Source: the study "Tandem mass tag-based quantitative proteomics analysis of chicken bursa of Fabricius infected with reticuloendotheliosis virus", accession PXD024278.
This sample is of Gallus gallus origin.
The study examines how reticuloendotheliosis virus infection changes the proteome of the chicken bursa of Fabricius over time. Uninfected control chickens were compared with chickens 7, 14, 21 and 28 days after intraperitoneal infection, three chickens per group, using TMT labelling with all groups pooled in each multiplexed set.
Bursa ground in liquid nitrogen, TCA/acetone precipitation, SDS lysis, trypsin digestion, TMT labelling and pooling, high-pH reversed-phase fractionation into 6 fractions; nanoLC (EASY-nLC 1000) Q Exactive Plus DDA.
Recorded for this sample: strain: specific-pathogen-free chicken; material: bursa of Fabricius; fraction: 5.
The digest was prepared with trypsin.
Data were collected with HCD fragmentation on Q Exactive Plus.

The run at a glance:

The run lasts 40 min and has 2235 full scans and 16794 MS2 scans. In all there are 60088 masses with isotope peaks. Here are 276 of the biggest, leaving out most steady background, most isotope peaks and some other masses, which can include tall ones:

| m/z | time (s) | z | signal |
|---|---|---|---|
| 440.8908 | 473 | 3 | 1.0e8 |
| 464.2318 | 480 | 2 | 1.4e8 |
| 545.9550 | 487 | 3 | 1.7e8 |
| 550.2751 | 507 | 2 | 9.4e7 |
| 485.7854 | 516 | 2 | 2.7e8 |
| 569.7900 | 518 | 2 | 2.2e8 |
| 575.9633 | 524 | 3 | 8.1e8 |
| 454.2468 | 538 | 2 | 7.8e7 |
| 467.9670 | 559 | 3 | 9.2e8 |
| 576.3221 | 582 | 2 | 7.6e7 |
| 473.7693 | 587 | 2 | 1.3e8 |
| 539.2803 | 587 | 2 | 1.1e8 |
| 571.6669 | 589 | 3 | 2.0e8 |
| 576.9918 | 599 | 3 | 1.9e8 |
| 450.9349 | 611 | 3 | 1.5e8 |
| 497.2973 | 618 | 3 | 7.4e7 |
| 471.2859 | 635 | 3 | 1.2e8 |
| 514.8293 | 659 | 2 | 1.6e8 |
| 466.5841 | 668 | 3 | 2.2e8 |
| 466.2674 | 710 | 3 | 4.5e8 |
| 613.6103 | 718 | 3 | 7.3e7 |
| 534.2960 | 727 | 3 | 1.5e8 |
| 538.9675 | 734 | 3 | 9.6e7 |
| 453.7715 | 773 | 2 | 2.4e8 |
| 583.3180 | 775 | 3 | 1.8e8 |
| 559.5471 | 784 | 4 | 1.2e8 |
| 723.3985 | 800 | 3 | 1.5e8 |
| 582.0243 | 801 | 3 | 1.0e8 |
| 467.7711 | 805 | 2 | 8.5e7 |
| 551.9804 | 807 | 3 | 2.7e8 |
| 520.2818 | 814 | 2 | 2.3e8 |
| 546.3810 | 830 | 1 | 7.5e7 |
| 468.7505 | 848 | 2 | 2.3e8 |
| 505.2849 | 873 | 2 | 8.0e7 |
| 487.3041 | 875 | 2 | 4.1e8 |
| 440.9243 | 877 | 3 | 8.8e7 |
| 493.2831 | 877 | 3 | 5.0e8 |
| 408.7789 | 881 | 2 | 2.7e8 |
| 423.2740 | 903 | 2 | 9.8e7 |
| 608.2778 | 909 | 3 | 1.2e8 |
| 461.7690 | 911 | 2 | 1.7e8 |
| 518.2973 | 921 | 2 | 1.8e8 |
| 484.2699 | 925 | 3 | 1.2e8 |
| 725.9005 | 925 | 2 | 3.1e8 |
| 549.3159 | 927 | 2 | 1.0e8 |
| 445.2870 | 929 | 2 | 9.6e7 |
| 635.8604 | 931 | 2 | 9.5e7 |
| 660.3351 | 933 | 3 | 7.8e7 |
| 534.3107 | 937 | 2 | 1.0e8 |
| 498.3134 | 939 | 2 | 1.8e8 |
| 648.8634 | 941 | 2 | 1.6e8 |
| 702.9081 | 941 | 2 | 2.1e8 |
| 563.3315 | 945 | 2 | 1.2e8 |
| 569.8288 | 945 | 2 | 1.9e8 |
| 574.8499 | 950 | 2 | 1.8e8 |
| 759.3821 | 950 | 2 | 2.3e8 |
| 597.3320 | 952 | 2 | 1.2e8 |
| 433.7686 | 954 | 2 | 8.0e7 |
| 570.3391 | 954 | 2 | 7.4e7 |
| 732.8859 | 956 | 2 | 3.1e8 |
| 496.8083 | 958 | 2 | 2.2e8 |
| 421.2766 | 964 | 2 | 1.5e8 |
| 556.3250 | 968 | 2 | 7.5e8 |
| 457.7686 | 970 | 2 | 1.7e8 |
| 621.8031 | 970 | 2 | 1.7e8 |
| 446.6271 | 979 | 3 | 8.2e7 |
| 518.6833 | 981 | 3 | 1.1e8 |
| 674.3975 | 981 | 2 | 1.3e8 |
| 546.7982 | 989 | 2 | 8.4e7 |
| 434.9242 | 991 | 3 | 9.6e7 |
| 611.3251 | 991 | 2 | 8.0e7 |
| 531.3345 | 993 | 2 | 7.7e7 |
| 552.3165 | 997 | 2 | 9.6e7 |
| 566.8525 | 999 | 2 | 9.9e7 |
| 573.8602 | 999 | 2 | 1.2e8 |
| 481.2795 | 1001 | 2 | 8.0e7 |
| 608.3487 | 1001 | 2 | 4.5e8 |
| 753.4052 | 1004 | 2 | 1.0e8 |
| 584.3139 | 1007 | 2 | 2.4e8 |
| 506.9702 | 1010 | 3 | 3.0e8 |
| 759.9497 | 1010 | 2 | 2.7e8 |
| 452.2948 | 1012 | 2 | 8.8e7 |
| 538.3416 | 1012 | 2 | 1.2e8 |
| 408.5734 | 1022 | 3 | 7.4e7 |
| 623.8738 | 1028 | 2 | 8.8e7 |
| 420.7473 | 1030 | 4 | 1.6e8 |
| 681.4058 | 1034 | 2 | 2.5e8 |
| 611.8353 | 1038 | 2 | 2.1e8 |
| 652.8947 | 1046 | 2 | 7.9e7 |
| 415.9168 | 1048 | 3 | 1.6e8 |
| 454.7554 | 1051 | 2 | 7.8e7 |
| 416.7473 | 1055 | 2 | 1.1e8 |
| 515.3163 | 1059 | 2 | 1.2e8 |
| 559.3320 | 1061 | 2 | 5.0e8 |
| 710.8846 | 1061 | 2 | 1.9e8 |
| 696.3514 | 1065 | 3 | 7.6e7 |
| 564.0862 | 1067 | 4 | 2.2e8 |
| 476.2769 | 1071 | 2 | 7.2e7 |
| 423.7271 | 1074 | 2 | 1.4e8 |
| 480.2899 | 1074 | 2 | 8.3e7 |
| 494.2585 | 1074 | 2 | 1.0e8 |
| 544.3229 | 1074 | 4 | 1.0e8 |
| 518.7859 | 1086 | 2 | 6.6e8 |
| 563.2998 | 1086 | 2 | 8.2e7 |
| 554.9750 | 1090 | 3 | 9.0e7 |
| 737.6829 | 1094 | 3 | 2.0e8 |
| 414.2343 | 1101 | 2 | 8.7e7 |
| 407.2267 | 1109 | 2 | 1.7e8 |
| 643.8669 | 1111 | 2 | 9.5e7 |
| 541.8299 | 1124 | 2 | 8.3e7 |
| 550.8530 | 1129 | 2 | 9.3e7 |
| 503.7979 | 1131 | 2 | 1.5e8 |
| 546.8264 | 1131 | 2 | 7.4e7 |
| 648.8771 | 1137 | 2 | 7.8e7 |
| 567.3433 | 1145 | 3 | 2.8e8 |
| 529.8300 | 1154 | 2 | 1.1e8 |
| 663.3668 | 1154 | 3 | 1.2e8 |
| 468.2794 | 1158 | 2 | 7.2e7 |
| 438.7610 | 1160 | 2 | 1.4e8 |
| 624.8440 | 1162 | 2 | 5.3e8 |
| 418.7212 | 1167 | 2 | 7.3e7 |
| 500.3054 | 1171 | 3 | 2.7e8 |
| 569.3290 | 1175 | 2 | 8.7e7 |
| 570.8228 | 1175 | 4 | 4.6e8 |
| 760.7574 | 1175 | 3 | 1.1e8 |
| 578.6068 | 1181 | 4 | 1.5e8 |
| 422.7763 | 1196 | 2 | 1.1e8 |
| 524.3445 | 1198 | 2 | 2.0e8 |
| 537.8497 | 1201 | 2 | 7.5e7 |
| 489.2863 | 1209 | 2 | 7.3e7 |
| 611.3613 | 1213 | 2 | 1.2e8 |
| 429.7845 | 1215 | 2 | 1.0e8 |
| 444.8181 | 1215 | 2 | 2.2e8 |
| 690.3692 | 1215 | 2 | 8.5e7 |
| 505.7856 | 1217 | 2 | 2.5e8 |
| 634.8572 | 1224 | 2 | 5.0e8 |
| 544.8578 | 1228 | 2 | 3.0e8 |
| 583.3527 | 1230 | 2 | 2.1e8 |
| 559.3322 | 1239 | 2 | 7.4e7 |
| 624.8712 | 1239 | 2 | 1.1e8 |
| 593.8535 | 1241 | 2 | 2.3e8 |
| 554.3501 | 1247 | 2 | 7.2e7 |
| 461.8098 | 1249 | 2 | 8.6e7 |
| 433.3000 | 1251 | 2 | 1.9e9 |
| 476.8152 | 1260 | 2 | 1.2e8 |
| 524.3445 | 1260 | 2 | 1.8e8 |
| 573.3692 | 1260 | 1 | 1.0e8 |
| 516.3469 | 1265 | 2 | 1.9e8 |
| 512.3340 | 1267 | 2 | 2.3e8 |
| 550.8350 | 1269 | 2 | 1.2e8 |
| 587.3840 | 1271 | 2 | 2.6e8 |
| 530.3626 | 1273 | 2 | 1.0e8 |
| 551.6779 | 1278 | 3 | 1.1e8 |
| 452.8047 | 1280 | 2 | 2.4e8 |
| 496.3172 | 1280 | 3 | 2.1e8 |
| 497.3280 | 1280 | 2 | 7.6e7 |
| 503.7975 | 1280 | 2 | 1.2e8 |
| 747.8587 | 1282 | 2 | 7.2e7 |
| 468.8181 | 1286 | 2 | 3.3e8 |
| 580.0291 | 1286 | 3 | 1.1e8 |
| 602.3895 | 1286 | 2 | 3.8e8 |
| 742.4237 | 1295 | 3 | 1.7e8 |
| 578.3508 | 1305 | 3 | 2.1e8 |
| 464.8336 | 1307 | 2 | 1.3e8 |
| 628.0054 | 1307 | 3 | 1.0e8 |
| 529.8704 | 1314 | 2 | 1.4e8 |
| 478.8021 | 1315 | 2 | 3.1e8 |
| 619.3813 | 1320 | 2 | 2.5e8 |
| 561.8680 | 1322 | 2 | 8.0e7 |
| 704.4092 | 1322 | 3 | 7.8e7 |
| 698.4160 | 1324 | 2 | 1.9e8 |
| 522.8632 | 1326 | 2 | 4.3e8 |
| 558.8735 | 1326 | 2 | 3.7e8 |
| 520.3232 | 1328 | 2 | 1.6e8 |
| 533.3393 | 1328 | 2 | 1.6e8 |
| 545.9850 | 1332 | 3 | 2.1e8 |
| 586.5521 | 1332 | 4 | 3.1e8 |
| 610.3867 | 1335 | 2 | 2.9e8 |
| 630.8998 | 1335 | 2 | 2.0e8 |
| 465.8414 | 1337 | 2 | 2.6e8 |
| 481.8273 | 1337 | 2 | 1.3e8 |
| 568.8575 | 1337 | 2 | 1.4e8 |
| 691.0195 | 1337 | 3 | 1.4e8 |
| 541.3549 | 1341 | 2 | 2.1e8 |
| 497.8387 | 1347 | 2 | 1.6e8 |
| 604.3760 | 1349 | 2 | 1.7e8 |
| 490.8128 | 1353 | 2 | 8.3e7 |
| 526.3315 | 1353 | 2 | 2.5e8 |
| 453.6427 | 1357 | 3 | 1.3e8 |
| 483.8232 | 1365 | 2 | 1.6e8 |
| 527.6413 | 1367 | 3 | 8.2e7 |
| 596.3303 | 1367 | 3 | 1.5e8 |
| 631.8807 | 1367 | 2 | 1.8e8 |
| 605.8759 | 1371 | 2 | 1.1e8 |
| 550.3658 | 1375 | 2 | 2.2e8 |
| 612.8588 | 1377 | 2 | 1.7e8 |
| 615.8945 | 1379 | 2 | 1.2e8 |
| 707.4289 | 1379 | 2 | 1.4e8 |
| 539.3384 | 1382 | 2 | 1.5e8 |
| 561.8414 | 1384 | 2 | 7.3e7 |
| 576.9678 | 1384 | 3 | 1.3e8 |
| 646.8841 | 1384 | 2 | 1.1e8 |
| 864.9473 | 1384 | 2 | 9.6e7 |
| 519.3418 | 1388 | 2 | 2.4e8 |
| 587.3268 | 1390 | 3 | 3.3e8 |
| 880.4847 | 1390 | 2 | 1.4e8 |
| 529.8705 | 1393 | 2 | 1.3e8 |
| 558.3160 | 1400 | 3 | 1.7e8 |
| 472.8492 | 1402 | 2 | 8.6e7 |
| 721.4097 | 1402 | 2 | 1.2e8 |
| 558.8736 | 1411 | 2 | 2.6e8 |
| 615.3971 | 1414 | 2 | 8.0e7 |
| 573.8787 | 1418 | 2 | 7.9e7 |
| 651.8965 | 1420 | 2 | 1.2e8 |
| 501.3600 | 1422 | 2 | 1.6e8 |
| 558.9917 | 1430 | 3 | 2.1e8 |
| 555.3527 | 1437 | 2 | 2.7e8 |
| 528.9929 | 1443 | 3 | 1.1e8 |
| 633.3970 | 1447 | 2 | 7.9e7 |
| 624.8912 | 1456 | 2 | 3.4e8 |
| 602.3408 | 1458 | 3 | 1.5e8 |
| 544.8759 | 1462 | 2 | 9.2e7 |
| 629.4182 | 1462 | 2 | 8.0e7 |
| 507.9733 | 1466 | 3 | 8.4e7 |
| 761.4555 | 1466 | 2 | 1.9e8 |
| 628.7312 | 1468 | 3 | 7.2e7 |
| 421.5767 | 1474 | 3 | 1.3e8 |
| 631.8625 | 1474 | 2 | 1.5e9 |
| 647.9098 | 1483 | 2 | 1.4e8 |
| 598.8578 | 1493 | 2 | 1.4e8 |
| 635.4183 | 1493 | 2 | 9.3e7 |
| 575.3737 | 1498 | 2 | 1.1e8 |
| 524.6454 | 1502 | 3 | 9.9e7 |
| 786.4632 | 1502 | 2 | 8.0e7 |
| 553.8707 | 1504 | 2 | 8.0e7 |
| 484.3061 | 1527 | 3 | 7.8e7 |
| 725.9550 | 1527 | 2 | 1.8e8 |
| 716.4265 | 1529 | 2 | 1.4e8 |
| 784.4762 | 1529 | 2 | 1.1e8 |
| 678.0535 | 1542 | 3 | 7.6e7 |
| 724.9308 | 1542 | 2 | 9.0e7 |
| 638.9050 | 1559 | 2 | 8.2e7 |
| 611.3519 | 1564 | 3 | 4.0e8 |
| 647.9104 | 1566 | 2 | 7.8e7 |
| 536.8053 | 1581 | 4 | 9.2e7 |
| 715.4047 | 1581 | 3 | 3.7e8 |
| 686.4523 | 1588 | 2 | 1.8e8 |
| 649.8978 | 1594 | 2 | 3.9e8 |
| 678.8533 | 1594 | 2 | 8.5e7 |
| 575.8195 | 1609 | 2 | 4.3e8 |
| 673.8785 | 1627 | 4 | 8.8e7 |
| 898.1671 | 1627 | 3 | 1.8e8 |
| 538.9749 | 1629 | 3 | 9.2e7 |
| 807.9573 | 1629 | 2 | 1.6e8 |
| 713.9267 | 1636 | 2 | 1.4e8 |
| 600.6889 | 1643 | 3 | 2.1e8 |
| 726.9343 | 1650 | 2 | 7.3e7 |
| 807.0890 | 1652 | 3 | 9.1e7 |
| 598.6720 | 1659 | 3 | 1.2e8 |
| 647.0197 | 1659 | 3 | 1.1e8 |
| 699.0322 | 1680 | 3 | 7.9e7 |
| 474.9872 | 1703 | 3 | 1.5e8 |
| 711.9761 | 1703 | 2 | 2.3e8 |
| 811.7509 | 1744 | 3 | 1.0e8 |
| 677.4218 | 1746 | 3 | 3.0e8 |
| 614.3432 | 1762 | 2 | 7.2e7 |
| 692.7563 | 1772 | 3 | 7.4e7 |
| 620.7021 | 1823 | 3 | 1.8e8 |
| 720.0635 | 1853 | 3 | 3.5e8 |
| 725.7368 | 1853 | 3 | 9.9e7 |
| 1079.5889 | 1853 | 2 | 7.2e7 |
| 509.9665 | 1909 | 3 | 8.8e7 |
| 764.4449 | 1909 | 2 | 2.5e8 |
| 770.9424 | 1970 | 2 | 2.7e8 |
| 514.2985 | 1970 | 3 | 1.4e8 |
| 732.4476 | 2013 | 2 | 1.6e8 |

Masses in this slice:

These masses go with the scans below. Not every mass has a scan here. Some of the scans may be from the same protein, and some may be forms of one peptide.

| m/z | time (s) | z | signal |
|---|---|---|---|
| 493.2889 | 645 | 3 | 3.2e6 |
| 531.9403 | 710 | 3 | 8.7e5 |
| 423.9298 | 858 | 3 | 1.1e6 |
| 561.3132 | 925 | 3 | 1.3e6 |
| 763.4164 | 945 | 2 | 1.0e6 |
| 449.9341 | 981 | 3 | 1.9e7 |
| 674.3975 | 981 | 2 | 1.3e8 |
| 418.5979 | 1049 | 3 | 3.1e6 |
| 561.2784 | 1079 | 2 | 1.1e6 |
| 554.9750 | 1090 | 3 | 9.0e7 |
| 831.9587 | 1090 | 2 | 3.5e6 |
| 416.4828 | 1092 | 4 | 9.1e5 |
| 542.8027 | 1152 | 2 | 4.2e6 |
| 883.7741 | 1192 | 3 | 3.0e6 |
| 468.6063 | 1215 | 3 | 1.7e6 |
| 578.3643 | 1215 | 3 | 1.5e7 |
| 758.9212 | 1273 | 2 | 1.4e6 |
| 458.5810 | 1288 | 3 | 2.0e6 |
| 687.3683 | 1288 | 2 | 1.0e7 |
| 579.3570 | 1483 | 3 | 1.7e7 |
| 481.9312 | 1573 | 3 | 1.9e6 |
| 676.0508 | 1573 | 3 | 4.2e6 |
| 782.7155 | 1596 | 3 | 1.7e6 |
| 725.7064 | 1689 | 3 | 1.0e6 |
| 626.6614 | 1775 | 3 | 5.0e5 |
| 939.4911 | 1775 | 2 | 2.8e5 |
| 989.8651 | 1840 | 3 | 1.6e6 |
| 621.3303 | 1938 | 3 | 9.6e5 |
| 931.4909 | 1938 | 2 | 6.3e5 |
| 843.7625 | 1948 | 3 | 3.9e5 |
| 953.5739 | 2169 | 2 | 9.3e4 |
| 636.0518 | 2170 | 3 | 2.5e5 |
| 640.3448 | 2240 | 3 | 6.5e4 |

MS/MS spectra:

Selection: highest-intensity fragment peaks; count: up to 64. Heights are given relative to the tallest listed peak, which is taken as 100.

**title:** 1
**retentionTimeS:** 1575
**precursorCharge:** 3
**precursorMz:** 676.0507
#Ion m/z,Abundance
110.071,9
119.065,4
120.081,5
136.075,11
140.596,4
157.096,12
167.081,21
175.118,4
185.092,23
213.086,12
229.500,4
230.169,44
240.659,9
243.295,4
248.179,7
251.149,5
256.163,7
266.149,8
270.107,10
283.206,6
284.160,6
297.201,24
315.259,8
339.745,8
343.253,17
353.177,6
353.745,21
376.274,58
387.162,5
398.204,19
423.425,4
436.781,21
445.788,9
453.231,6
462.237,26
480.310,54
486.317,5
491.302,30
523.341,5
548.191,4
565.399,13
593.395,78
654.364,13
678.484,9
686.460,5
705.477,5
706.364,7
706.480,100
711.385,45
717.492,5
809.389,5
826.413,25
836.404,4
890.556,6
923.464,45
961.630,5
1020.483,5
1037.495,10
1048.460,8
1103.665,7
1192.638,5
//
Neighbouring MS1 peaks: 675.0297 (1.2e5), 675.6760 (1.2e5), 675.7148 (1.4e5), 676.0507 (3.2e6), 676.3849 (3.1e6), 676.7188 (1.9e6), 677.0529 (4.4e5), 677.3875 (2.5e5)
Top candidate: [+229.1629]-IHLLPSVNPDGYDK[+229.1629]
Confidence: 0.99
Peak assignments: imm. H at 110.071, imm. Y at 136.075, int(PS-CO) at 157.096, int(PS-H2O) at 167.081, int(PS) at 185.092, int(PD) at 213.086, whole tag at 230.169, b2²⁺ at 240.659, int(HL) at 251.149, int(PSV-H2O) at 266.149, int(PDG) at 270.107, int(PSV) at 284.160, b3²⁺ at 297.201, a1 at 315.259, b1 at 343.253, b4²⁺ at 353.745, y1 at 376.274, int(PSVN) at 398.204, b6-H2O²⁺ at 436.781, b6²⁺ at 445.788, y6-H2O²⁺ at 453.231, y6²⁺ at 462.237, b2 at 480.310, b7-H2O²⁺ at 486.317, y2 at 491.302, a3 at 565.399, b3 at 593.395, y3 at 654.364, a4 at 678.484, b4 at 706.480, y4 at 711.385, y5-NH3 at 809.389, y5 at 826.413, b6 at 890.556, y6 at 923.464, y7-NH3 at 1020.483, b8 at 1103.665

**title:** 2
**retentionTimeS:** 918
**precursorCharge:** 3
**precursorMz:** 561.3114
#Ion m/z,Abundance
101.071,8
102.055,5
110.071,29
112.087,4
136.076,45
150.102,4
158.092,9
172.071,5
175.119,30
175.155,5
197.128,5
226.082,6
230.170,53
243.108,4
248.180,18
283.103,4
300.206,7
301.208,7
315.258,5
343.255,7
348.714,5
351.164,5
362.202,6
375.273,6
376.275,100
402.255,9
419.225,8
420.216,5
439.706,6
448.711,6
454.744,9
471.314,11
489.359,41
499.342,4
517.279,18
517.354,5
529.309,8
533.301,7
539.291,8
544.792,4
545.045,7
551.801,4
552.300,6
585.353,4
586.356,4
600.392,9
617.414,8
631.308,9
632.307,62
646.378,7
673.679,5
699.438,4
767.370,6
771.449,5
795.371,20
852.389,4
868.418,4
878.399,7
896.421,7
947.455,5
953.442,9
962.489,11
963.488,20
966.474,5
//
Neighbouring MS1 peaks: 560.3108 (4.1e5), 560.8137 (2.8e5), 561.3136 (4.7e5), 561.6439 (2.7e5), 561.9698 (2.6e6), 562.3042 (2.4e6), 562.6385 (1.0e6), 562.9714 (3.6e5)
Top candidate: no confident match

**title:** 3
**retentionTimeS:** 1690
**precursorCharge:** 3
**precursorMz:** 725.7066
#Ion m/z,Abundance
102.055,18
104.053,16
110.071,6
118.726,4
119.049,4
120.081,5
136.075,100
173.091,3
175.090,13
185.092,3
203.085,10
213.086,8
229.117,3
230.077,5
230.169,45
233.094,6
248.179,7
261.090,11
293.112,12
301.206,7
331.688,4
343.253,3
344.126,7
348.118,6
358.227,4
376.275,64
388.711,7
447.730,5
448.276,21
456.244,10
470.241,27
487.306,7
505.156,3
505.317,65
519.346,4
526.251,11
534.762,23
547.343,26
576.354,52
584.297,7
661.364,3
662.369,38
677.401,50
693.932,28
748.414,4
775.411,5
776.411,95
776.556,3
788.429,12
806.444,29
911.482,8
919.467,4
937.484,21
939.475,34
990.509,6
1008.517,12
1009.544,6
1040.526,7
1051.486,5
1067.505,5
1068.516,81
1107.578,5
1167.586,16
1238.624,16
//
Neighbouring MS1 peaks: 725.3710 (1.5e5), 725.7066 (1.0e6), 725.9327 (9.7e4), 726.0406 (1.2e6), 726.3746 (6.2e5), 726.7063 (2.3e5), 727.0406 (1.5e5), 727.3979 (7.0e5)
Top candidate: [+229.1629]-AFVDNYEVAMETAEK[+229.1629]
Confidence: 0.99
Peak assignments: imm. E at 102.055, imm. M at 104.053, imm. F at 120.081, imm. Y at 136.075, int(TA) at 173.091, int(AM-CO) at 175.090, int(AM) at 203.085, int(EV) at 229.117, int(DN) at 230.077, whole tag at 230.169, int(ME-CO) at 233.094, int(ME) at 261.090, int(YE) at 293.112, b1 at 301.206, y1 at 376.275, b2 at 448.276, y2-H2O at 487.306, y2 at 505.317, a3 at 519.346, b3 at 547.343, y3 at 576.354, b4 at 662.369, y4 at 677.401, a5 at 748.414, b5 at 776.411, y5-H2O at 788.429, y5 at 806.444, a6 at 911.482, y6-H2O at 919.467, y6 at 937.484, b6 at 939.475, y7-H2O at 990.509, y7 at 1008.517, a7 at 1040.526, b7-NH3 at 1051.486, b7 at 1068.516, b8 at 1167.586, b9 at 1238.624

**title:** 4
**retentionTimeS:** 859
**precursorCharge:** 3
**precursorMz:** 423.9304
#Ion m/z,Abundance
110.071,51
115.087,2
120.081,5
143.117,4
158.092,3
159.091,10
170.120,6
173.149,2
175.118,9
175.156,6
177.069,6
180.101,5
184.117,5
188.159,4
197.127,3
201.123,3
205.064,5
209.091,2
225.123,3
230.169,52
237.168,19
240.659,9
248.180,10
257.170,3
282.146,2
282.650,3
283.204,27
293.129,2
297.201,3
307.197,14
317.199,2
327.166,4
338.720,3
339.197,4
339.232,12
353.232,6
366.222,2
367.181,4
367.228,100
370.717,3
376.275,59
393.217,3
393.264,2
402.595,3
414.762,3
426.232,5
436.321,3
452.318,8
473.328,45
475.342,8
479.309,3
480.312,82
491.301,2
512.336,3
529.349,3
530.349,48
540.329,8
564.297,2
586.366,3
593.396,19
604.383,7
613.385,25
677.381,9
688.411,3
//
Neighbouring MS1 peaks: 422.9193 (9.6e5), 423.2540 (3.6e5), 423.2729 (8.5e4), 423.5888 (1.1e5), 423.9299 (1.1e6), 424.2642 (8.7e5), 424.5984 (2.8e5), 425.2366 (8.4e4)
Top candidate: [+229.1629]-HLIM[+15.9949]GPK[+229.1629]
Confidence: 0.99
Peak assignments: imm. H at 110.071, int(M[+15.9949]G-CO) at 177.069, b1²⁺ at 184.117, int(M[+15.9949]G) at 205.064, whole tag at 230.169, y2²⁺ at 237.168, b2²⁺ at 240.659, b3²⁺ at 297.201, y4-CH4SO²⁺ at 307.197, y4²⁺ at 339.197, a1 at 339.232, b1 at 367.228, b4²⁺ at 370.717, y1 at 376.275, p-CH4SO³⁺ at 402.595, a2 at 452.318, y2 at 473.328, b2 at 480.312, y3-H2O at 512.336, y3 at 530.349, b3 at 593.396, y4-CH4SO at 613.385, y4 at 677.381

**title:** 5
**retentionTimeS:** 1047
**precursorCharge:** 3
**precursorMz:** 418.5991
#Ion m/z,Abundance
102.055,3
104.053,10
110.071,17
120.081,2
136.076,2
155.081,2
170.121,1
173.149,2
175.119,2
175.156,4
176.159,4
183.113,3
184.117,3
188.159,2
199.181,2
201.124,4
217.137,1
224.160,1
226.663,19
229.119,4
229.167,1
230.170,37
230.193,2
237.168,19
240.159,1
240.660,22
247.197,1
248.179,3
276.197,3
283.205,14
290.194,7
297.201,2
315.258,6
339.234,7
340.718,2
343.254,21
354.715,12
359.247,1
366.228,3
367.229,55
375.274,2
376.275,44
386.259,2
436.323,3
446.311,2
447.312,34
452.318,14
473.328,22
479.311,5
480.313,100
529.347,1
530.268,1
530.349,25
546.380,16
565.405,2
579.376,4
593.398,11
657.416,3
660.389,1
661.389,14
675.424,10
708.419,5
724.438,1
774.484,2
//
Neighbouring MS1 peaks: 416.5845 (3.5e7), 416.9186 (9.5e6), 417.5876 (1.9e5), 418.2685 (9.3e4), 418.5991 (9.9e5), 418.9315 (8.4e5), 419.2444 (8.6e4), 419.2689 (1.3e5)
Relative to scan 4, this peptide measures about 15.99 Da lighter. The peaks in common include scan 4's b2, b2²⁺, b3, b3²⁺, y1, y2, y2²⁺ and y3. Shifted by that mass: scan 4's y4 to 661.389.
Top candidate: [+229.1629]-HLIMGPK[+229.1629]
Confidence: 0.99
Peak assignments: imm. M at 104.053, imm. H at 110.071, int(GP) at 155.081, b1²⁺ at 184.117, whole tag at 230.170, y2²⁺ at 237.168, b2²⁺ at 240.660, b3²⁺ at 297.201, a1 at 339.234, y1-NH3 at 359.247, b1 at 367.229, y1 at 376.275, a2 at 452.318, y2 at 473.328, b2 at 480.313, y3 at 530.349, a3 at 565.405, b3 at 593.398, y4 at 661.389, b4 at 724.438

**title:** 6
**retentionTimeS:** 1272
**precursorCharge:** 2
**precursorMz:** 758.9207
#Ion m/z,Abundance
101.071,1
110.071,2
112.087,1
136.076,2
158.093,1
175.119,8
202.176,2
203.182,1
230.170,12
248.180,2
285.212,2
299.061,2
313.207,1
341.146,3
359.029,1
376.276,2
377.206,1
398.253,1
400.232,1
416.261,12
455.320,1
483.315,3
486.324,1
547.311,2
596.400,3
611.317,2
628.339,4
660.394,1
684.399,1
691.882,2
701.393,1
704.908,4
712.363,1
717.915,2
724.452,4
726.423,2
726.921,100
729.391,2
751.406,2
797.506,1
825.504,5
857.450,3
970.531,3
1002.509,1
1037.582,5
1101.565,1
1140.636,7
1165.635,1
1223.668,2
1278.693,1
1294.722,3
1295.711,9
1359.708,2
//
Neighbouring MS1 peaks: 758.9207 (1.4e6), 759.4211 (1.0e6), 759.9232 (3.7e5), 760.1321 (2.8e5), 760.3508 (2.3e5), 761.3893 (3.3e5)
Top candidate: [+229.1629]-M[+15.9949]GLIQTPDQLR
Confidence: 0.99
Peak assignments: imm. Q at 101.071, imm. R-NH3 at 112.087, y1-NH3 at 158.093, y1 at 175.119, whole tag at 230.170, int(PDQ) at 341.146, b1 at 377.206, y3-H2O at 398.253, y3 at 416.261, b3-CH4SO at 483.315, b3 at 547.311, b4-CH4SO at 596.400, y5-NH3 at 611.317, y5 at 628.339, b4 at 660.394, y6-NH3 at 712.363, b5-CH4SO at 724.452, p-CH4SO²⁺ at 726.921, y6 at 729.391, b6-CH4SO at 825.504, y7 at 857.450, y8 at 970.531, b8-CH4SO at 1037.582, y10 at 1140.636, b9-CH4SO at 1165.635

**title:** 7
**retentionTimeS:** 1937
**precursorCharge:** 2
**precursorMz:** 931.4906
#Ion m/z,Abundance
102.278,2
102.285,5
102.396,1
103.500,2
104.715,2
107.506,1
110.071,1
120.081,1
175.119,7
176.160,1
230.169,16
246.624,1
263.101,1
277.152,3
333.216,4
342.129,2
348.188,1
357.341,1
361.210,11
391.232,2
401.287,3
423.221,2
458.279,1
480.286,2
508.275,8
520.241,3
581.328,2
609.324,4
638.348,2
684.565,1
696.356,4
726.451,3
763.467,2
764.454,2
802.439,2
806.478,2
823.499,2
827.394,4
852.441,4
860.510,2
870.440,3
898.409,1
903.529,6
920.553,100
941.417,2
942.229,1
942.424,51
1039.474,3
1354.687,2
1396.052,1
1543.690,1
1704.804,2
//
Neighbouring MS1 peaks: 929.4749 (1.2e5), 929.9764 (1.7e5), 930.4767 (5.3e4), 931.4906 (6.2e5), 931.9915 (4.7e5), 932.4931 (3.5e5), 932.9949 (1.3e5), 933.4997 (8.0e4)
Top candidate: [+229.1629]-MFTSMDPPPVELIR
Confidence: 0.99
Peak assignments: imm. F at 120.081, y1 at 175.119, whole tag at 230.169, a1 at 333.216, b1 at 361.210, int(PPPV) at 391.232, y3 at 401.287, int(PPVE) at 423.221, a2 at 480.286, b2 at 508.275, a3 at 581.328, b3 at 609.324, b4 at 696.356, y6 at 726.451, y7-NH3 at 806.478, y7 at 823.499, b5 at 827.394, y8-NH3 at 903.529, y8 at 920.553, b6 at 942.424, b7 at 1039.474, y12 at 1354.687

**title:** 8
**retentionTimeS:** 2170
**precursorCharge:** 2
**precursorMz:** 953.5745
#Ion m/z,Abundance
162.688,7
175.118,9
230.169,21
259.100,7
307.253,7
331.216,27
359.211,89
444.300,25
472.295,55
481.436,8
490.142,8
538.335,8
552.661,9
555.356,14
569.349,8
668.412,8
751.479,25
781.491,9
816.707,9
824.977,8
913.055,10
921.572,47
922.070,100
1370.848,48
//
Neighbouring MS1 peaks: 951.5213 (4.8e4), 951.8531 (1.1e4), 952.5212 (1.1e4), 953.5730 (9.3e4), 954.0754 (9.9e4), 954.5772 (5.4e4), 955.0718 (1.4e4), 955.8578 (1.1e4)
Top candidate: [+229.1629]-EIPVLNM[+15.9949]LPVPLVAR
Confidence: 0.99
Peak assignments: y1 at 175.118, whole tag at 230.169, a1 at 331.216, b1 at 359.211, a2 at 444.300, b2 at 472.295, y5-NH3 at 538.335, y5 at 555.356, b3 at 569.349, b4 at 668.412, y7 at 751.479, b5 at 781.491, p-CH4SO²⁺ at 921.572, p-CH4SO²⁺ 13C at 922.070, y13-CH4SO at 1370.848

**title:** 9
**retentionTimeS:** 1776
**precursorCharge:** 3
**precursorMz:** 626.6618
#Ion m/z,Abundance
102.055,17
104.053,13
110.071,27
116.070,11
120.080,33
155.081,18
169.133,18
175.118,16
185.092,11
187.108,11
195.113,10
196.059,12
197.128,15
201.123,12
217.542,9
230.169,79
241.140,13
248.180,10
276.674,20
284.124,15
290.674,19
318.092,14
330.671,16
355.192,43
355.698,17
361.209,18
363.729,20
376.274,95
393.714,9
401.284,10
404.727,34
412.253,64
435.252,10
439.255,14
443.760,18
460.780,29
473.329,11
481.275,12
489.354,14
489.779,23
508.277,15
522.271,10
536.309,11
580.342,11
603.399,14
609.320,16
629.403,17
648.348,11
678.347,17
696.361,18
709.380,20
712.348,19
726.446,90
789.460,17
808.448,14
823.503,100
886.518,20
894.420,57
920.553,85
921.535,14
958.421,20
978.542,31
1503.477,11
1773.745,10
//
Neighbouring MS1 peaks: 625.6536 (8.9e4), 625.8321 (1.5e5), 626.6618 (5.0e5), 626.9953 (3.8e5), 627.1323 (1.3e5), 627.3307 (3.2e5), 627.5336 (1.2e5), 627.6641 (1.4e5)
Compared with scan 7, this peptide measures about 16.00 Da heavier. Shared peaks include scan 7's b2, b3, b4, y1, y3, y6, y7 and y8. Moved by the same mass: scan 7's b6 to 958.421.
Top candidate: [+229.1629]-MFTSM[+15.9949]DPPPVELIR
Confidence: 0.99
Peak assignments: imm. E at 102.055, imm. M at 104.053, imm. F at 120.080, y1 at 175.118, whole tag at 230.169, b1 at 361.209, y6²⁺ at 363.729, y3 at 401.284, y7²⁺ at 412.253, int(PVEL) at 439.255, y8²⁺ at 460.780, b2 at 508.277, int(PPVEL) at 536.309, b3 at 609.320, y5 at 629.403, b4-H2O at 678.347, b4 at 696.361, y6 at 726.446, y7 at 823.503, b6-CH4SO at 894.420, y8 at 920.553, b6 at 958.421

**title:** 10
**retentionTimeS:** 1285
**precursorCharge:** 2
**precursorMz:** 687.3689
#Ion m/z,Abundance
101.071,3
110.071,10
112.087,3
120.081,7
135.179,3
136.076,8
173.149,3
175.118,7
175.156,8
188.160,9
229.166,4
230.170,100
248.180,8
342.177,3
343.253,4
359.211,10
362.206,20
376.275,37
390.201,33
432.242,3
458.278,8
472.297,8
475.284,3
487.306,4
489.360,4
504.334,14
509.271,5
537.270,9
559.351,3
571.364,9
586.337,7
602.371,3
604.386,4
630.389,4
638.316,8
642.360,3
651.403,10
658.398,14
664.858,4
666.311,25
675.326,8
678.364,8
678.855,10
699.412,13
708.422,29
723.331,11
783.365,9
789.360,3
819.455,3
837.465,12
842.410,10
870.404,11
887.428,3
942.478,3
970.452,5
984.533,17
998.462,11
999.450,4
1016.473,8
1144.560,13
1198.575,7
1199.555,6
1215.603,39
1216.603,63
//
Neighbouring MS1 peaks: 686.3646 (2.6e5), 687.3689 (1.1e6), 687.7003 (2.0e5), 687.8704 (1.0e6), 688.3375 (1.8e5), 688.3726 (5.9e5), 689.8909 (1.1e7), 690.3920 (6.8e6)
Top candidate: [+229.1629]-C[+57.0215]FEGFQK[+229.1629]
Confidence: 0.99
Peak assignments: imm. Q at 101.071, imm. F at 120.081, whole tag at 230.170, a1 at 362.206, y1 at 376.275, b1 at 390.201, y2-NH3 at 487.306, y2 at 504.334, a2 at 509.271, b2 at 537.270, a3 at 638.316, y3 at 651.403, b3 at 666.311, p-H2O²⁺ at 678.364, p-NH3²⁺ at 678.855, y4 at 708.422, b4 at 723.331, y5-H2O at 819.455, y5 at 837.465, a5 at 842.410, b5 at 870.404, y6 at 984.533, b6 at 998.462

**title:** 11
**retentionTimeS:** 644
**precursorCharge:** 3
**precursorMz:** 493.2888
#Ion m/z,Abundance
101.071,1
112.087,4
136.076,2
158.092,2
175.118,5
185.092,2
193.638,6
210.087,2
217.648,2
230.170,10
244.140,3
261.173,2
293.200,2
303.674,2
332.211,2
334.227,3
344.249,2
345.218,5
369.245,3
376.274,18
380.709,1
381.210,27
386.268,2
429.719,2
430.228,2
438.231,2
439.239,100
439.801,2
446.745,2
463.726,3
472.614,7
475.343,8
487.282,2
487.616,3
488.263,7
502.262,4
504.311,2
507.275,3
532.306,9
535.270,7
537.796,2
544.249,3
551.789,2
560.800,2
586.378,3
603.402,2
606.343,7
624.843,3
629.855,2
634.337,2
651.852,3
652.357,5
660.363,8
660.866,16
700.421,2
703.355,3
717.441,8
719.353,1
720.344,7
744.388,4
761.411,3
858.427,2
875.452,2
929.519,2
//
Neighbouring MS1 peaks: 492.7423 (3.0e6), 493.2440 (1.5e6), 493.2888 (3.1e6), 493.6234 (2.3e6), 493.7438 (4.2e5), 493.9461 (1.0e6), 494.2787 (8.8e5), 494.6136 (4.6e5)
Top candidate: [+229.1629]-RYPDNQVK[+229.1629]
Confidence: 0.99
Peak assignments: imm. Q at 101.071, imm. R-NH3 at 112.087, imm. Y at 136.076, b1²⁺ at 193.638, whole tag at 230.170, y1 at 376.274, b4²⁺ at 381.210, b1 at 386.268, b5-NH3²⁺ at 429.719, b5²⁺ at 438.231, y2 at 475.343, p-H2O³⁺ at 487.282, p-NH3³⁺ at 487.616, b6²⁺ at 502.262, b2-NH3 at 532.306, y7-H2O²⁺ at 537.796, b7²⁺ at 551.789, y3-NH3 at 586.378, y3 at 603.402, y4-NH3 at 700.421, y4 at 717.441, b4-NH3 at 744.388, b4 at 761.411, b5-NH3 at 858.427, b5 at 875.452, y6 at 929.519

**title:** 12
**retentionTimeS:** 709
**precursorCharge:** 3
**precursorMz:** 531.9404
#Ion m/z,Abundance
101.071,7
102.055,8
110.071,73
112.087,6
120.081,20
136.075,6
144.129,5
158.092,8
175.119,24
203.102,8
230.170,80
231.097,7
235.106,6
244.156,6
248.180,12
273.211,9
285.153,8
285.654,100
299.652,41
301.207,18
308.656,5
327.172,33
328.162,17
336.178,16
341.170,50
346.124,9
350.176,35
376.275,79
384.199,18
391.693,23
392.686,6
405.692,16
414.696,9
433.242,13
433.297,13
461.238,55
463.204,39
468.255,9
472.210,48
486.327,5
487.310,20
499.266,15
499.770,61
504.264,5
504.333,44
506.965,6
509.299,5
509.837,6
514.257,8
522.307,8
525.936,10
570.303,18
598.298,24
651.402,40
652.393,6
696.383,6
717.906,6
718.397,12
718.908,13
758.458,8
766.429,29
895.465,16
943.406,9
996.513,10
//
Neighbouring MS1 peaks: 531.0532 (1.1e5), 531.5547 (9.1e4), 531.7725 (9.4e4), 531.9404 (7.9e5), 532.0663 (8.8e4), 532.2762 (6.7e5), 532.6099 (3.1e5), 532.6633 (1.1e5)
Top candidate: [+229.1629]-AC[+57.0215]HTEDFQK[+229.1629]
Confidence: 0.99
Peak assignments: imm. Q at 101.071, imm. E at 102.055, imm. H at 110.071, imm. F at 120.081, int(TE-CO) at 203.102, whole tag at 230.170, int(TE) at 231.097, y2-NH3²⁺ at 244.156, a1 at 273.211, b3²⁺ at 299.652, b1 at 301.207, b4-H2O²⁺ at 341.170, int(TED) at 346.124, b4²⁺ at 350.176, y1 at 376.275, b5-H2O²⁺ at 405.692, b5²⁺ at 414.696, a2 at 433.242, b2 at 461.238, b6-H2O²⁺ at 463.204, b6²⁺ at 472.210, y2-NH3 at 487.310, y2 at 504.333, p-H2O³⁺ at 525.936, a3 at 570.303, b3 at 598.298, y3 at 651.402, y4 at 766.429, y5 at 895.465, b6 at 943.406, y6 at 996.513

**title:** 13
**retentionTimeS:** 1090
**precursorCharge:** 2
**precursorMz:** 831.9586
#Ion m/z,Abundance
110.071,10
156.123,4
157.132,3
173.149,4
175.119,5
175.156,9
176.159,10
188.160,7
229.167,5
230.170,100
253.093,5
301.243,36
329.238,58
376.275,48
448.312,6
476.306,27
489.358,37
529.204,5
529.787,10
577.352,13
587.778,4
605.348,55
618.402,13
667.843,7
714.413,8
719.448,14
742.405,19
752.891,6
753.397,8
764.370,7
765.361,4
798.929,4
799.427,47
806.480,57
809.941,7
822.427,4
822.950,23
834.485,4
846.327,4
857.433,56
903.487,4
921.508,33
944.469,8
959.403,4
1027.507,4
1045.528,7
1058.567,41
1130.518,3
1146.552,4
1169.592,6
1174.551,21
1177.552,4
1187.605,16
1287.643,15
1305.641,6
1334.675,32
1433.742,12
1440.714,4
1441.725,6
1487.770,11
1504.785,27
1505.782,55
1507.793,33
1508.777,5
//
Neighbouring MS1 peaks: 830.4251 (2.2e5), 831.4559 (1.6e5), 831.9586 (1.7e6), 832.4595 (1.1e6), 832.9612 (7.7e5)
Top candidate: [+229.1629]-VFEHDSTELK[+229.1629]
Confidence: 0.99
Peak assignments: imm. H at 110.071, whole tag at 230.170, int(HD) at 253.093, a1 at 301.243, b1 at 329.238, y1 at 376.275, a2 at 448.312, b2 at 476.306, y2 at 489.358, int(FEHD) at 529.204, y7²⁺ at 529.787, a3 at 577.352, b8²⁺ at 587.778, b3 at 605.348, y3 at 618.402, y9²⁺ at 667.843, a4 at 714.413, y4 at 719.448, b4 at 742.405, y5 at 806.480, p-H2O²⁺ at 822.950, b5 at 857.433, y6 at 921.508, b6 at 944.469, b7-H2O at 1027.507, y7 at 1058.567, y8-H2O at 1169.592, b8 at 1174.551, y8 at 1187.605, b9 at 1287.643, y9 at 1334.675

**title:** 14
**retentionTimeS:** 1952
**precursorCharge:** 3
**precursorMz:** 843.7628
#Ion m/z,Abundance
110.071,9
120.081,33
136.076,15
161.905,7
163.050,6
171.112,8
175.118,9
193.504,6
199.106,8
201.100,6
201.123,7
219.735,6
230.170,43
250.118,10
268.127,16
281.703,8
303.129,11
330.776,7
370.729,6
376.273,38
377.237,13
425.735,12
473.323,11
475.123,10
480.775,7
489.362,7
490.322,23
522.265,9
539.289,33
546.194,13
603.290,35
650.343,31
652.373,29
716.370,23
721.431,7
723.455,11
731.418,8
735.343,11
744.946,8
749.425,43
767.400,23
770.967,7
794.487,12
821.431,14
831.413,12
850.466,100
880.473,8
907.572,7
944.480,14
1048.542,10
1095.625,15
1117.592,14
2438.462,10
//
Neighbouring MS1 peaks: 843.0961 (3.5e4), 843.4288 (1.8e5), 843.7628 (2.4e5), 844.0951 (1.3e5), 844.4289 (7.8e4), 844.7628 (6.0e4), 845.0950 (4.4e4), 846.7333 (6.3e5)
Top candidate: [+229.1629]-FIC[+57.0215]VTPTSFSNTIDLPM[+15.9949]SPR at M+1
Confidence: 0.85
Next best: [+229.1629]-FIC[+57.0215]VTPTSFSNTIDLPMSP[+15.9949]R at M+1 (0.05); [+229.1629]-FIC[+57.0215]VTPTSFSNTIDLP[+15.9949]MSPR at M+1 (0.05)
Peak assignments, assuming the first: imm. F at 120.081, int(TP-CO) at 171.112, y1 at 175.118, int(TP) at 199.106, int(VT) at 201.123, whole tag at 230.170, int(SNT) at 303.129, b1 at 377.237, b2 at 490.322, y5-CH4SO at 539.289, y5 at 603.290, b3 at 650.343, y6-CH4SO at 652.373, y6 at 716.370, b4-H2O at 731.418, b4 at 749.425, y7-CH4SO at 767.400, y7 at 831.413, b5 at 850.466, y8 at 944.480, b8-H2O at 1117.592

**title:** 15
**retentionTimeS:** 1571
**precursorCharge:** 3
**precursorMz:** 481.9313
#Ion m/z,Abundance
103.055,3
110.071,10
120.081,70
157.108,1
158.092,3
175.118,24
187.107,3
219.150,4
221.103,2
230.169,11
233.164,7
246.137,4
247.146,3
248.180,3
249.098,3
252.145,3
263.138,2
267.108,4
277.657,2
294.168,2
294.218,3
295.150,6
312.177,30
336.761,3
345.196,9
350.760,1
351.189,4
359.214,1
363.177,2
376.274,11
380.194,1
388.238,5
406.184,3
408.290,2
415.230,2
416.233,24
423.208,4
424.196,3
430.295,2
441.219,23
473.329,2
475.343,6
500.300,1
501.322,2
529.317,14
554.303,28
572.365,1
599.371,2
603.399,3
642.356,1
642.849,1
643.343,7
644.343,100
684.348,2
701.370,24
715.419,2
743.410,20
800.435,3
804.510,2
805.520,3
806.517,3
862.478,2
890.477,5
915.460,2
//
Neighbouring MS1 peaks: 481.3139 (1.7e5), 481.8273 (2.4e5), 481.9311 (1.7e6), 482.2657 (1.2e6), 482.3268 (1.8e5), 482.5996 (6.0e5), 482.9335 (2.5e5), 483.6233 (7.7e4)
Top candidate: [+229.1629]-DALDVFIEHR
Confidence: 0.99
Peak assignments: imm. H at 110.071, imm. F at 120.081, y1-H2O at 157.108, y1-NH3 at 158.092, y1 at 175.118, int(VF-CO) at 219.150, whole tag at 230.169, int(VF) at 247.146, int(EH-H2O) at 249.098, int(EH) at 267.108, y4²⁺ at 277.657, y2-H2O at 294.168, y2-NH3 at 295.150, y2 at 312.177, b1 at 345.196, y5²⁺ at 351.189, int(IEH) at 380.194, a2 at 388.238, b2 at 416.233, y3-H2O at 423.208, y3-NH3 at 424.196, y3 at 441.219, a3 at 501.322, b3 at 529.317, y4 at 554.303, b4 at 644.343, y5-NH3 at 684.348, y5 at 701.370, a5 at 715.419, b5 at 743.410, y6 at 800.435, a6 at 862.478, b6 at 890.477, y7 at 915.460

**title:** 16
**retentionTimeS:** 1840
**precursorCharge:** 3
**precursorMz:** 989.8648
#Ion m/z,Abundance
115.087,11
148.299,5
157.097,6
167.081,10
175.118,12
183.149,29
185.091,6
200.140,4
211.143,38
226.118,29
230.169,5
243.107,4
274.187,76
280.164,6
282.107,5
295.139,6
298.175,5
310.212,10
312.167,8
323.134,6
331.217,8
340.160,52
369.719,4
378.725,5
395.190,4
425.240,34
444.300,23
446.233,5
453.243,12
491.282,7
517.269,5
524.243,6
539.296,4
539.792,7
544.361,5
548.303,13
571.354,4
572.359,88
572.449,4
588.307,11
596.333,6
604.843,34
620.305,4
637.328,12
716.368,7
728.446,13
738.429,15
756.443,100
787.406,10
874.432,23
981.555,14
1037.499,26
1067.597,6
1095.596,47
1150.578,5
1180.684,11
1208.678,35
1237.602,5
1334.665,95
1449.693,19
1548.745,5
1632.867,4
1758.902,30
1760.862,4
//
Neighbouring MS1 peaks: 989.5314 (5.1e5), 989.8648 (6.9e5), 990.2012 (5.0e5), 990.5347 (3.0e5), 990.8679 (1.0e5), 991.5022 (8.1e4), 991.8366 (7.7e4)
Top candidate: [+229.1629]-PEPRGAVSSPPLPPPPEEPPPPAGGRR
Confidence: 0.25
Next best: [+229.1629]-LLTMLMEFAGGPPGMPPFASYILQR at M+1 (0.20); other (0.55)
Peak assignments, assuming the first: y1 at 175.118, whole tag at 230.169, y2 at 331.217, y6-NH3 at 596.333

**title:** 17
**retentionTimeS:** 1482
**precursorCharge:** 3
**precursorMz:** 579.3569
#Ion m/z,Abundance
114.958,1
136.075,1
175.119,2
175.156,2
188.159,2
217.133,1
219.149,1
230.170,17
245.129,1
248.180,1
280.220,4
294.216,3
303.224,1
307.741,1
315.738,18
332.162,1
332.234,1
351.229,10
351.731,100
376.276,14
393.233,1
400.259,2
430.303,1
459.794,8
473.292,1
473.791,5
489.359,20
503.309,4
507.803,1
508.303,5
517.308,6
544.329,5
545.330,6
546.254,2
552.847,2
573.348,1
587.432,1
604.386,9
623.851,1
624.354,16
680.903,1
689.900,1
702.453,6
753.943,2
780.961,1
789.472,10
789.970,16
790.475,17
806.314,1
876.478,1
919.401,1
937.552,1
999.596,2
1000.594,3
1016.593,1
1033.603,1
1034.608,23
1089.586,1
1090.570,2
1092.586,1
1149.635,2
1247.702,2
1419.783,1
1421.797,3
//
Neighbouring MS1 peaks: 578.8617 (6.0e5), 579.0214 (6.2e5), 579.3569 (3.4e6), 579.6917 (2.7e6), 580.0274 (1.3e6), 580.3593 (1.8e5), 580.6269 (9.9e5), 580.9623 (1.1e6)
Top candidate: [+229.1629]-K[+229.1629]DPFSVDIK[+229.1629]
Confidence: 0.99
Peak assignments: int(PF-CO) at 217.133, whole tag at 230.170, int(PF) at 245.129, b1²⁺ at 294.216, int(PFS) at 332.162, b2²⁺ at 351.731, y1 at 376.276, b3²⁺ at 400.259, b4²⁺ at 473.791, y2 at 489.359, b5-H2O²⁺ at 508.303, b5²⁺ at 517.308, int(PFSVD) at 546.254, p-H2O³⁺ at 573.348, b1 at 587.432, y3 at 604.386, b7²⁺ at 624.354, b8²⁺ at 680.903, b2 at 702.453, y6 at 937.552, b5 at 1033.603, y7 at 1034.608, y8 at 1149.635, b7 at 1247.702

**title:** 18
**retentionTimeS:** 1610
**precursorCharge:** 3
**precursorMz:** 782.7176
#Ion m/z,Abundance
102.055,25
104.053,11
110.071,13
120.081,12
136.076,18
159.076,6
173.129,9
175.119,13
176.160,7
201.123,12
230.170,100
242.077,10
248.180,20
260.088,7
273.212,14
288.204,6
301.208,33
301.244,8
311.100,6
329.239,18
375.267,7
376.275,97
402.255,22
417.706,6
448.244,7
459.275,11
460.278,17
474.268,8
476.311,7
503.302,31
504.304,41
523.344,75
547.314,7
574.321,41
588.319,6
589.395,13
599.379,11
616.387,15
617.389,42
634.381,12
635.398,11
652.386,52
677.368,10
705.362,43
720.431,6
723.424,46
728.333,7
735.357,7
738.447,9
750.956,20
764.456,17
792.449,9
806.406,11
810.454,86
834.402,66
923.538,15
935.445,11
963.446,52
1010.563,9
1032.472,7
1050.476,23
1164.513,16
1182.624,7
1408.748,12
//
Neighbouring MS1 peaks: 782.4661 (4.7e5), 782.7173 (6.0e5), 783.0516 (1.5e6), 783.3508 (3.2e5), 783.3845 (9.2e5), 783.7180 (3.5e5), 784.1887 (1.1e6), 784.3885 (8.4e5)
Top candidate: [+229.1629]-VMNMEESNN[+0.9840]GSLSAEFK[+229.1629]
Confidence: 0.95
Peak assignments: imm. E at 102.055, imm. M at 104.053, imm. F at 120.081, int(SA) at 159.076, int(SL-CO) at 173.129, int(SL) at 201.123, whole tag at 230.170, int(N[+0.9840]GS-H2O) at 242.077, int(N[+0.9840]GS) at 260.088, a1 at 301.244, b1 at 329.239, y1 at 376.275, b2 at 460.278, y2 at 523.344, b3 at 574.321, y3-H2O at 634.381, y3 at 652.386, a4 at 677.368, b4 at 705.362, y4 at 723.424, y5-H2O at 792.449, a5 at 806.406, y5 at 810.454, b5 at 834.402, y6 at 923.538, b6 at 963.446, y7 at 1010.563, b7-H2O at 1032.472, b7 at 1050.476, b8 at 1164.513, y9 at 1182.624

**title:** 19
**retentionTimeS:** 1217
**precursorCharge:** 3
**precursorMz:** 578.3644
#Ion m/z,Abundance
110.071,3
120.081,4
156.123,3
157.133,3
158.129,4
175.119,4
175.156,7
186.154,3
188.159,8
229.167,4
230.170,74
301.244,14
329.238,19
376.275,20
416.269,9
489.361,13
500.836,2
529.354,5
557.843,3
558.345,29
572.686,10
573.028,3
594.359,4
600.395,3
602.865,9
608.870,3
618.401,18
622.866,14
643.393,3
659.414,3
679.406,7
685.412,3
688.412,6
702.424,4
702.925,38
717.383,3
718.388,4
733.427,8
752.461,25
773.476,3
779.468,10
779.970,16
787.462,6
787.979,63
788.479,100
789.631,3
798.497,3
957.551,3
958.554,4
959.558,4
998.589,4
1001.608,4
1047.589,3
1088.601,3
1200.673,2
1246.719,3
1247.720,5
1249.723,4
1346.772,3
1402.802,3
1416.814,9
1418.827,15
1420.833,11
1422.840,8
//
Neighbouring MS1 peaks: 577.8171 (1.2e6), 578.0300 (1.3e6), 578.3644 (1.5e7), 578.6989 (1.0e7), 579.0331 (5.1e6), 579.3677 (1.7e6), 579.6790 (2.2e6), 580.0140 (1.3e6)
Top candidate: [+229.1629]-VSINK[+229.1629]DELK[+229.1629]
Confidence: 0.99
Peak assignments: whole tag at 230.170, a1 at 301.244, b1 at 329.238, y1 at 376.275, b2 at 416.269, y2 at 489.361, b5²⁺ at 500.836, b3 at 529.354, b6²⁺ at 558.345, p-NH3³⁺ at 572.686, y6-NH3²⁺ at 594.359, y3-H2O at 600.395, y6²⁺ at 602.865, y3 at 618.401, b7²⁺ at 622.866, b4 at 643.393, y7²⁺ at 659.414, b8²⁺ at 679.406, y8²⁺ at 702.925, y4 at 733.427

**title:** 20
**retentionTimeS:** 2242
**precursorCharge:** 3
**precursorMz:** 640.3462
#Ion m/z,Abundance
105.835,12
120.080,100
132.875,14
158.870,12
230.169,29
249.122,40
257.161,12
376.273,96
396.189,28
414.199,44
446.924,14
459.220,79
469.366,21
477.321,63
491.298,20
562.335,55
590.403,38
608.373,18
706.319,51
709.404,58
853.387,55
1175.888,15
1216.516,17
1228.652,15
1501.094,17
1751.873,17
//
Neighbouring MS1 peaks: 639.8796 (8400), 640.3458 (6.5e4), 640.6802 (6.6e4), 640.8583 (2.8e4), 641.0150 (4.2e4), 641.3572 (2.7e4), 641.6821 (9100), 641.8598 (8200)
Top candidate: [+229.1629]-DMTEFFTDLITK[+229.1629]
Confidence: 0.95
Peak assignments: imm. F at 120.080, whole tag at 230.169, int(FT) at 249.122, y1 at 376.273, int(FFT) at 396.189, y2 at 477.321, y3 at 590.403, b4 at 706.319, b5 at 853.387, b8 at 1216.516

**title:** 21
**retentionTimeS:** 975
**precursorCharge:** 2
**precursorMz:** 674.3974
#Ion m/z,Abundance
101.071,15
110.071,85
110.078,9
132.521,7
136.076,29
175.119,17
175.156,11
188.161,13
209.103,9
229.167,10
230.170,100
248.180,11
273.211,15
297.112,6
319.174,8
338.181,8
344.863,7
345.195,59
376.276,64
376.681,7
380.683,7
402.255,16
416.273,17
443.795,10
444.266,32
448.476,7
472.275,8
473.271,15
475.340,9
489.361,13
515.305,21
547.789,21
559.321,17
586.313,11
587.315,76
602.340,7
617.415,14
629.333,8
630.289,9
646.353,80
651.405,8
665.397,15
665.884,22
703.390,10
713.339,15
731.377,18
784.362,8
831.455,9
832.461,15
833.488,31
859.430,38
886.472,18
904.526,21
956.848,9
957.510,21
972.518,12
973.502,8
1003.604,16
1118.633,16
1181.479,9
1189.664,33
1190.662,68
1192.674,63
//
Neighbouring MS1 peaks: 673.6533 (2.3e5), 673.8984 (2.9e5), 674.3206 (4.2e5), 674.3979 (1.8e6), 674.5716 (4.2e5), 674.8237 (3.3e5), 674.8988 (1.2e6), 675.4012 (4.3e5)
Top candidate: [+229.1629]-DVASEQLK[+229.1629]
Confidence: 0.99
Peak assignments: imm. Q at 101.071, whole tag at 230.170, b1 at 345.195, y1 at 376.276, a2 at 416.273, b2 at 444.266, y2 at 489.361, b3 at 515.305, b4 at 602.340, y3 at 617.415, p-H2O²⁺ at 665.397, p-NH3²⁺ at 665.884, b5 at 731.377, y5 at 833.488, b6 at 859.430, y6 at 904.526, b7 at 972.518, y7 at 1003.604

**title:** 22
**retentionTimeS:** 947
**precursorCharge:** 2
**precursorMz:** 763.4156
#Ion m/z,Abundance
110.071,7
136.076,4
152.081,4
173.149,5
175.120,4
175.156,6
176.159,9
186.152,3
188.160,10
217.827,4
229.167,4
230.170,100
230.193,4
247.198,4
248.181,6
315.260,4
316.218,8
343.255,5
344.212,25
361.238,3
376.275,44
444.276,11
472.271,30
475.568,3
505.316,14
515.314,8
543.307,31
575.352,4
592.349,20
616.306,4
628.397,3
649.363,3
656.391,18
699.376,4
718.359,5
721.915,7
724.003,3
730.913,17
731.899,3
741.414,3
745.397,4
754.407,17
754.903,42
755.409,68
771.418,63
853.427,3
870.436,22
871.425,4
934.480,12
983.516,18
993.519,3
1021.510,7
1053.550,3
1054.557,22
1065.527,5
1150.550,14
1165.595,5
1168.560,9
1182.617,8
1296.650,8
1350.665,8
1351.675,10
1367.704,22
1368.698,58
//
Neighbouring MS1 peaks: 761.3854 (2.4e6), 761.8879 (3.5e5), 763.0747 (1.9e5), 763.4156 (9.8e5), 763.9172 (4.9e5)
Top candidate: [+229.1629]-NQALDYSEK[+229.1629]
Confidence: 0.99
Peak assignments: imm. Y at 136.076, whole tag at 230.170, a1 at 316.218, b1 at 344.212, y1 at 376.275, a2 at 444.276, b2 at 472.271, y2 at 505.316, a3 at 515.314, b3 at 543.307, y3 at 592.349, a4 at 628.397, b4 at 656.391, p-H2O²⁺ at 754.407, p-NH3²⁺ at 754.903, y4 at 755.409, b5 at 771.418, y5 at 870.436, b6 at 934.480, y6 at 983.516, a7 at 993.519, b7 at 1021.510, y7 at 1054.557, b8 at 1150.550, y8-NH3 at 1165.595, y8 at 1182.617

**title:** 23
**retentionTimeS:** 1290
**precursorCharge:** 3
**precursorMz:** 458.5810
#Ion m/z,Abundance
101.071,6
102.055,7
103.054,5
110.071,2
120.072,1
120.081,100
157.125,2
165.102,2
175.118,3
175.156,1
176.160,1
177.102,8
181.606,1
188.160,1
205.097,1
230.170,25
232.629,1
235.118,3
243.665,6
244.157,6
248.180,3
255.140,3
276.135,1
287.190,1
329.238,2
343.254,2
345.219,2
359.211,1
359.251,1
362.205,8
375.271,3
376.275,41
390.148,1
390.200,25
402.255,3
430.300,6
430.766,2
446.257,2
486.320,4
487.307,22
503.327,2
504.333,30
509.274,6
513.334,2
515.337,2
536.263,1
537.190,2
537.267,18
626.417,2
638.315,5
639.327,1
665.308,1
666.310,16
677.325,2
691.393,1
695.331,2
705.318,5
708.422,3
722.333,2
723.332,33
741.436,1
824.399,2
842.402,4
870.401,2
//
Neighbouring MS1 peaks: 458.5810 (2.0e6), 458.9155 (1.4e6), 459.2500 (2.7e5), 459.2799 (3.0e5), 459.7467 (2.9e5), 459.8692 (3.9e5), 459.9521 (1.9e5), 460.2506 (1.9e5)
The same neutral mass as scan 10, in a different charge state and at about the same time. The peaks in common include that scan's b1, b2, b3, b4, b5, y1, y2 and y4.
Top candidate: [+229.1629]-C[+57.0215]FEGFQK[+229.1629]
Confidence: 0.98
Peak assignments: imm. Q at 101.071, imm. E at 102.055, imm. F at 120.081, int(GF-CO) at 177.102, int(GF) at 205.097, whole tag at 230.170, y2-NH3²⁺ at 244.157, int(FQ) at 276.135, y1-NH3 at 359.251, a1 at 362.205, y1 at 376.275, b1 at 390.200, y2-H2O at 486.320, y2-NH3 at 487.307, y2 at 504.333, a2 at 509.274, b2 at 537.267, a3 at 638.315, b3 at 666.310, y4-NH3 at 691.393, b4-H2O at 705.318, y4 at 708.422, b4 at 723.332, a5 at 842.402, b5 at 870.401

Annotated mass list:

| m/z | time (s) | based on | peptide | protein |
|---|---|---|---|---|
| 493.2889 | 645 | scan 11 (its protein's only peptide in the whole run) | [+229.1629]-RYPDNQVK[+229.1629] | DOCKER domain-containing protein (A0A8V0ZWD6) (rests on one peptide) |
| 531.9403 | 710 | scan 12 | [+229.1629]-AC[+57.0215]HTEDFQK[+229.1629] | CPXM2 |
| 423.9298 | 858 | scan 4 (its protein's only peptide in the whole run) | [+229.1629]-HLIM[+15.9949]GPK[+229.1629] | MRPL51 (rests on one peptide) |
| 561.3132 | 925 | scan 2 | unknown | - |
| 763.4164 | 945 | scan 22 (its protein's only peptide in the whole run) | [+229.1629]-NQALDYSEK[+229.1629] | FYCO1 (rests on one peptide) |
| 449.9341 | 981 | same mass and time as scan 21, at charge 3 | [+229.1629]-DVASEQLK[+229.1629] | CAT |
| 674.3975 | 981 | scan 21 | [+229.1629]-DVASEQLK[+229.1629] | CAT |
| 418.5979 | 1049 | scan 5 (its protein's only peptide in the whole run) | [+229.1629]-HLIMGPK[+229.1629] | MRPL51 (rests on one peptide) |
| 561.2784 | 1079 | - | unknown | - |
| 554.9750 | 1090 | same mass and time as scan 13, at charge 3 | [+229.1629]-VFEHDSTELK[+229.1629] | ESD |
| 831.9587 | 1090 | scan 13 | [+229.1629]-VFEHDSTELK[+229.1629] | ESD |
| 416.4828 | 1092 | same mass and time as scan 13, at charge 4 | [+229.1629]-VFEHDSTELK[+229.1629] | ESD |
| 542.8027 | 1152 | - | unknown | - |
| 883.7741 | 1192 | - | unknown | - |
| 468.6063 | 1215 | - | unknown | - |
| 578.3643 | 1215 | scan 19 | [+229.1629]-VSINK[+229.1629]DELK[+229.1629] | NELFCD |
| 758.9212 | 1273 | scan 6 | [+229.1629]-M[+15.9949]GLIQTPDQLR | PTPN2 |
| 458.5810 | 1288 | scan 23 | [+229.1629]-C[+57.0215]FEGFQK[+229.1629] | ESD |
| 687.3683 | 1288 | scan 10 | [+229.1629]-C[+57.0215]FEGFQK[+229.1629] | ESD |
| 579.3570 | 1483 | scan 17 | [+229.1629]-K[+229.1629]DPFSVDIK[+229.1629] | PTPN2 |
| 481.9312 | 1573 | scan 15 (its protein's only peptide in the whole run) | [+229.1629]-DALDVFIEHR | MCM N-terminal domain-containing protein (A0A8V0X5A6) (rests on one peptide) |
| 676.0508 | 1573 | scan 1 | [+229.1629]-IHLLPSVNPDGYDK[+229.1629] | CPXM2 |
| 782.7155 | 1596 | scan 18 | [+229.1629]-VMNMEESNN[+0.9840]GSLSAEFK[+229.1629] | STAT3 |
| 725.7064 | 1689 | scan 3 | [+229.1629]-AFVDNYEVAMETAEK[+229.1629] | BCR |
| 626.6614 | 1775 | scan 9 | [+229.1629]-MFTSM[+15.9949]DPPPVELIR | NELFCD |
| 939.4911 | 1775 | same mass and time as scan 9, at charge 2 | [+229.1629]-MFTSM[+15.9949]DPPPVELIR | NELFCD |
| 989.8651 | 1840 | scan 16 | [+229.1629]-PEPRGAVSSPPLPPPPEEPPPPAGGRR (only a guess) | - |
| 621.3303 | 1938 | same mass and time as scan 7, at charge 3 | [+229.1629]-MFTSMDPPPVELIR | NELFCD |
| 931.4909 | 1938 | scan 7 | [+229.1629]-MFTSMDPPPVELIR | NELFCD |
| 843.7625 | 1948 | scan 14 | [+229.1629]-FIC[+57.0215]VTPTSFSNTIDLPM[+15.9949]SPR at M+1 (site uncertain) | STAT3 |
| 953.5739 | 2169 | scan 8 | [+229.1629]-EIPVLNM[+15.9949]LPVPLVAR | CPXM2 |
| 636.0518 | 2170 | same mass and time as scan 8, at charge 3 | [+229.1629]-EIPVLNM[+15.9949]LPVPLVAR | CPXM2 |
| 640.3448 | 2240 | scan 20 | [+229.1629]-DMTEFFTDLITK[+229.1629] | USP34 |

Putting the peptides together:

- Scans 1, 8 and 12: 3 peptides of Inactive carboxypeptidase-like protein X2 (CPXM2, A0A8V0XDI9). These scans cover residues 230-244, 391-404 and 544-552 of its 731 residues.
- Scans 6 and 17: 2 peptides of Tyrosine-protein phosphatase non-receptor type (PTPN2, A0A8V0X4H3). These scans cover residues 281-289 and 300-310 of its 434 residues.
- Scans 7, 9 and 19: 2 peptides of Negative elongation factor complex member C/D (NELFCD, Q5ZIQ8). These scans cover residues 309-322 and 369-377 of its 583 residues.
- Scans 10, 13 and 23: 2 peptides of S-formylglutathione hydrolase (ESD, A0A8V0XAV4). These scans cover residues 11-27 of its 269 residues.
- Scans 14 and 18: 2 peptides of Signal transducer and activator of transcription 3 (STAT3, Q6DV79). These scans cover residues 393-409 and 711-730 of its 771 residues.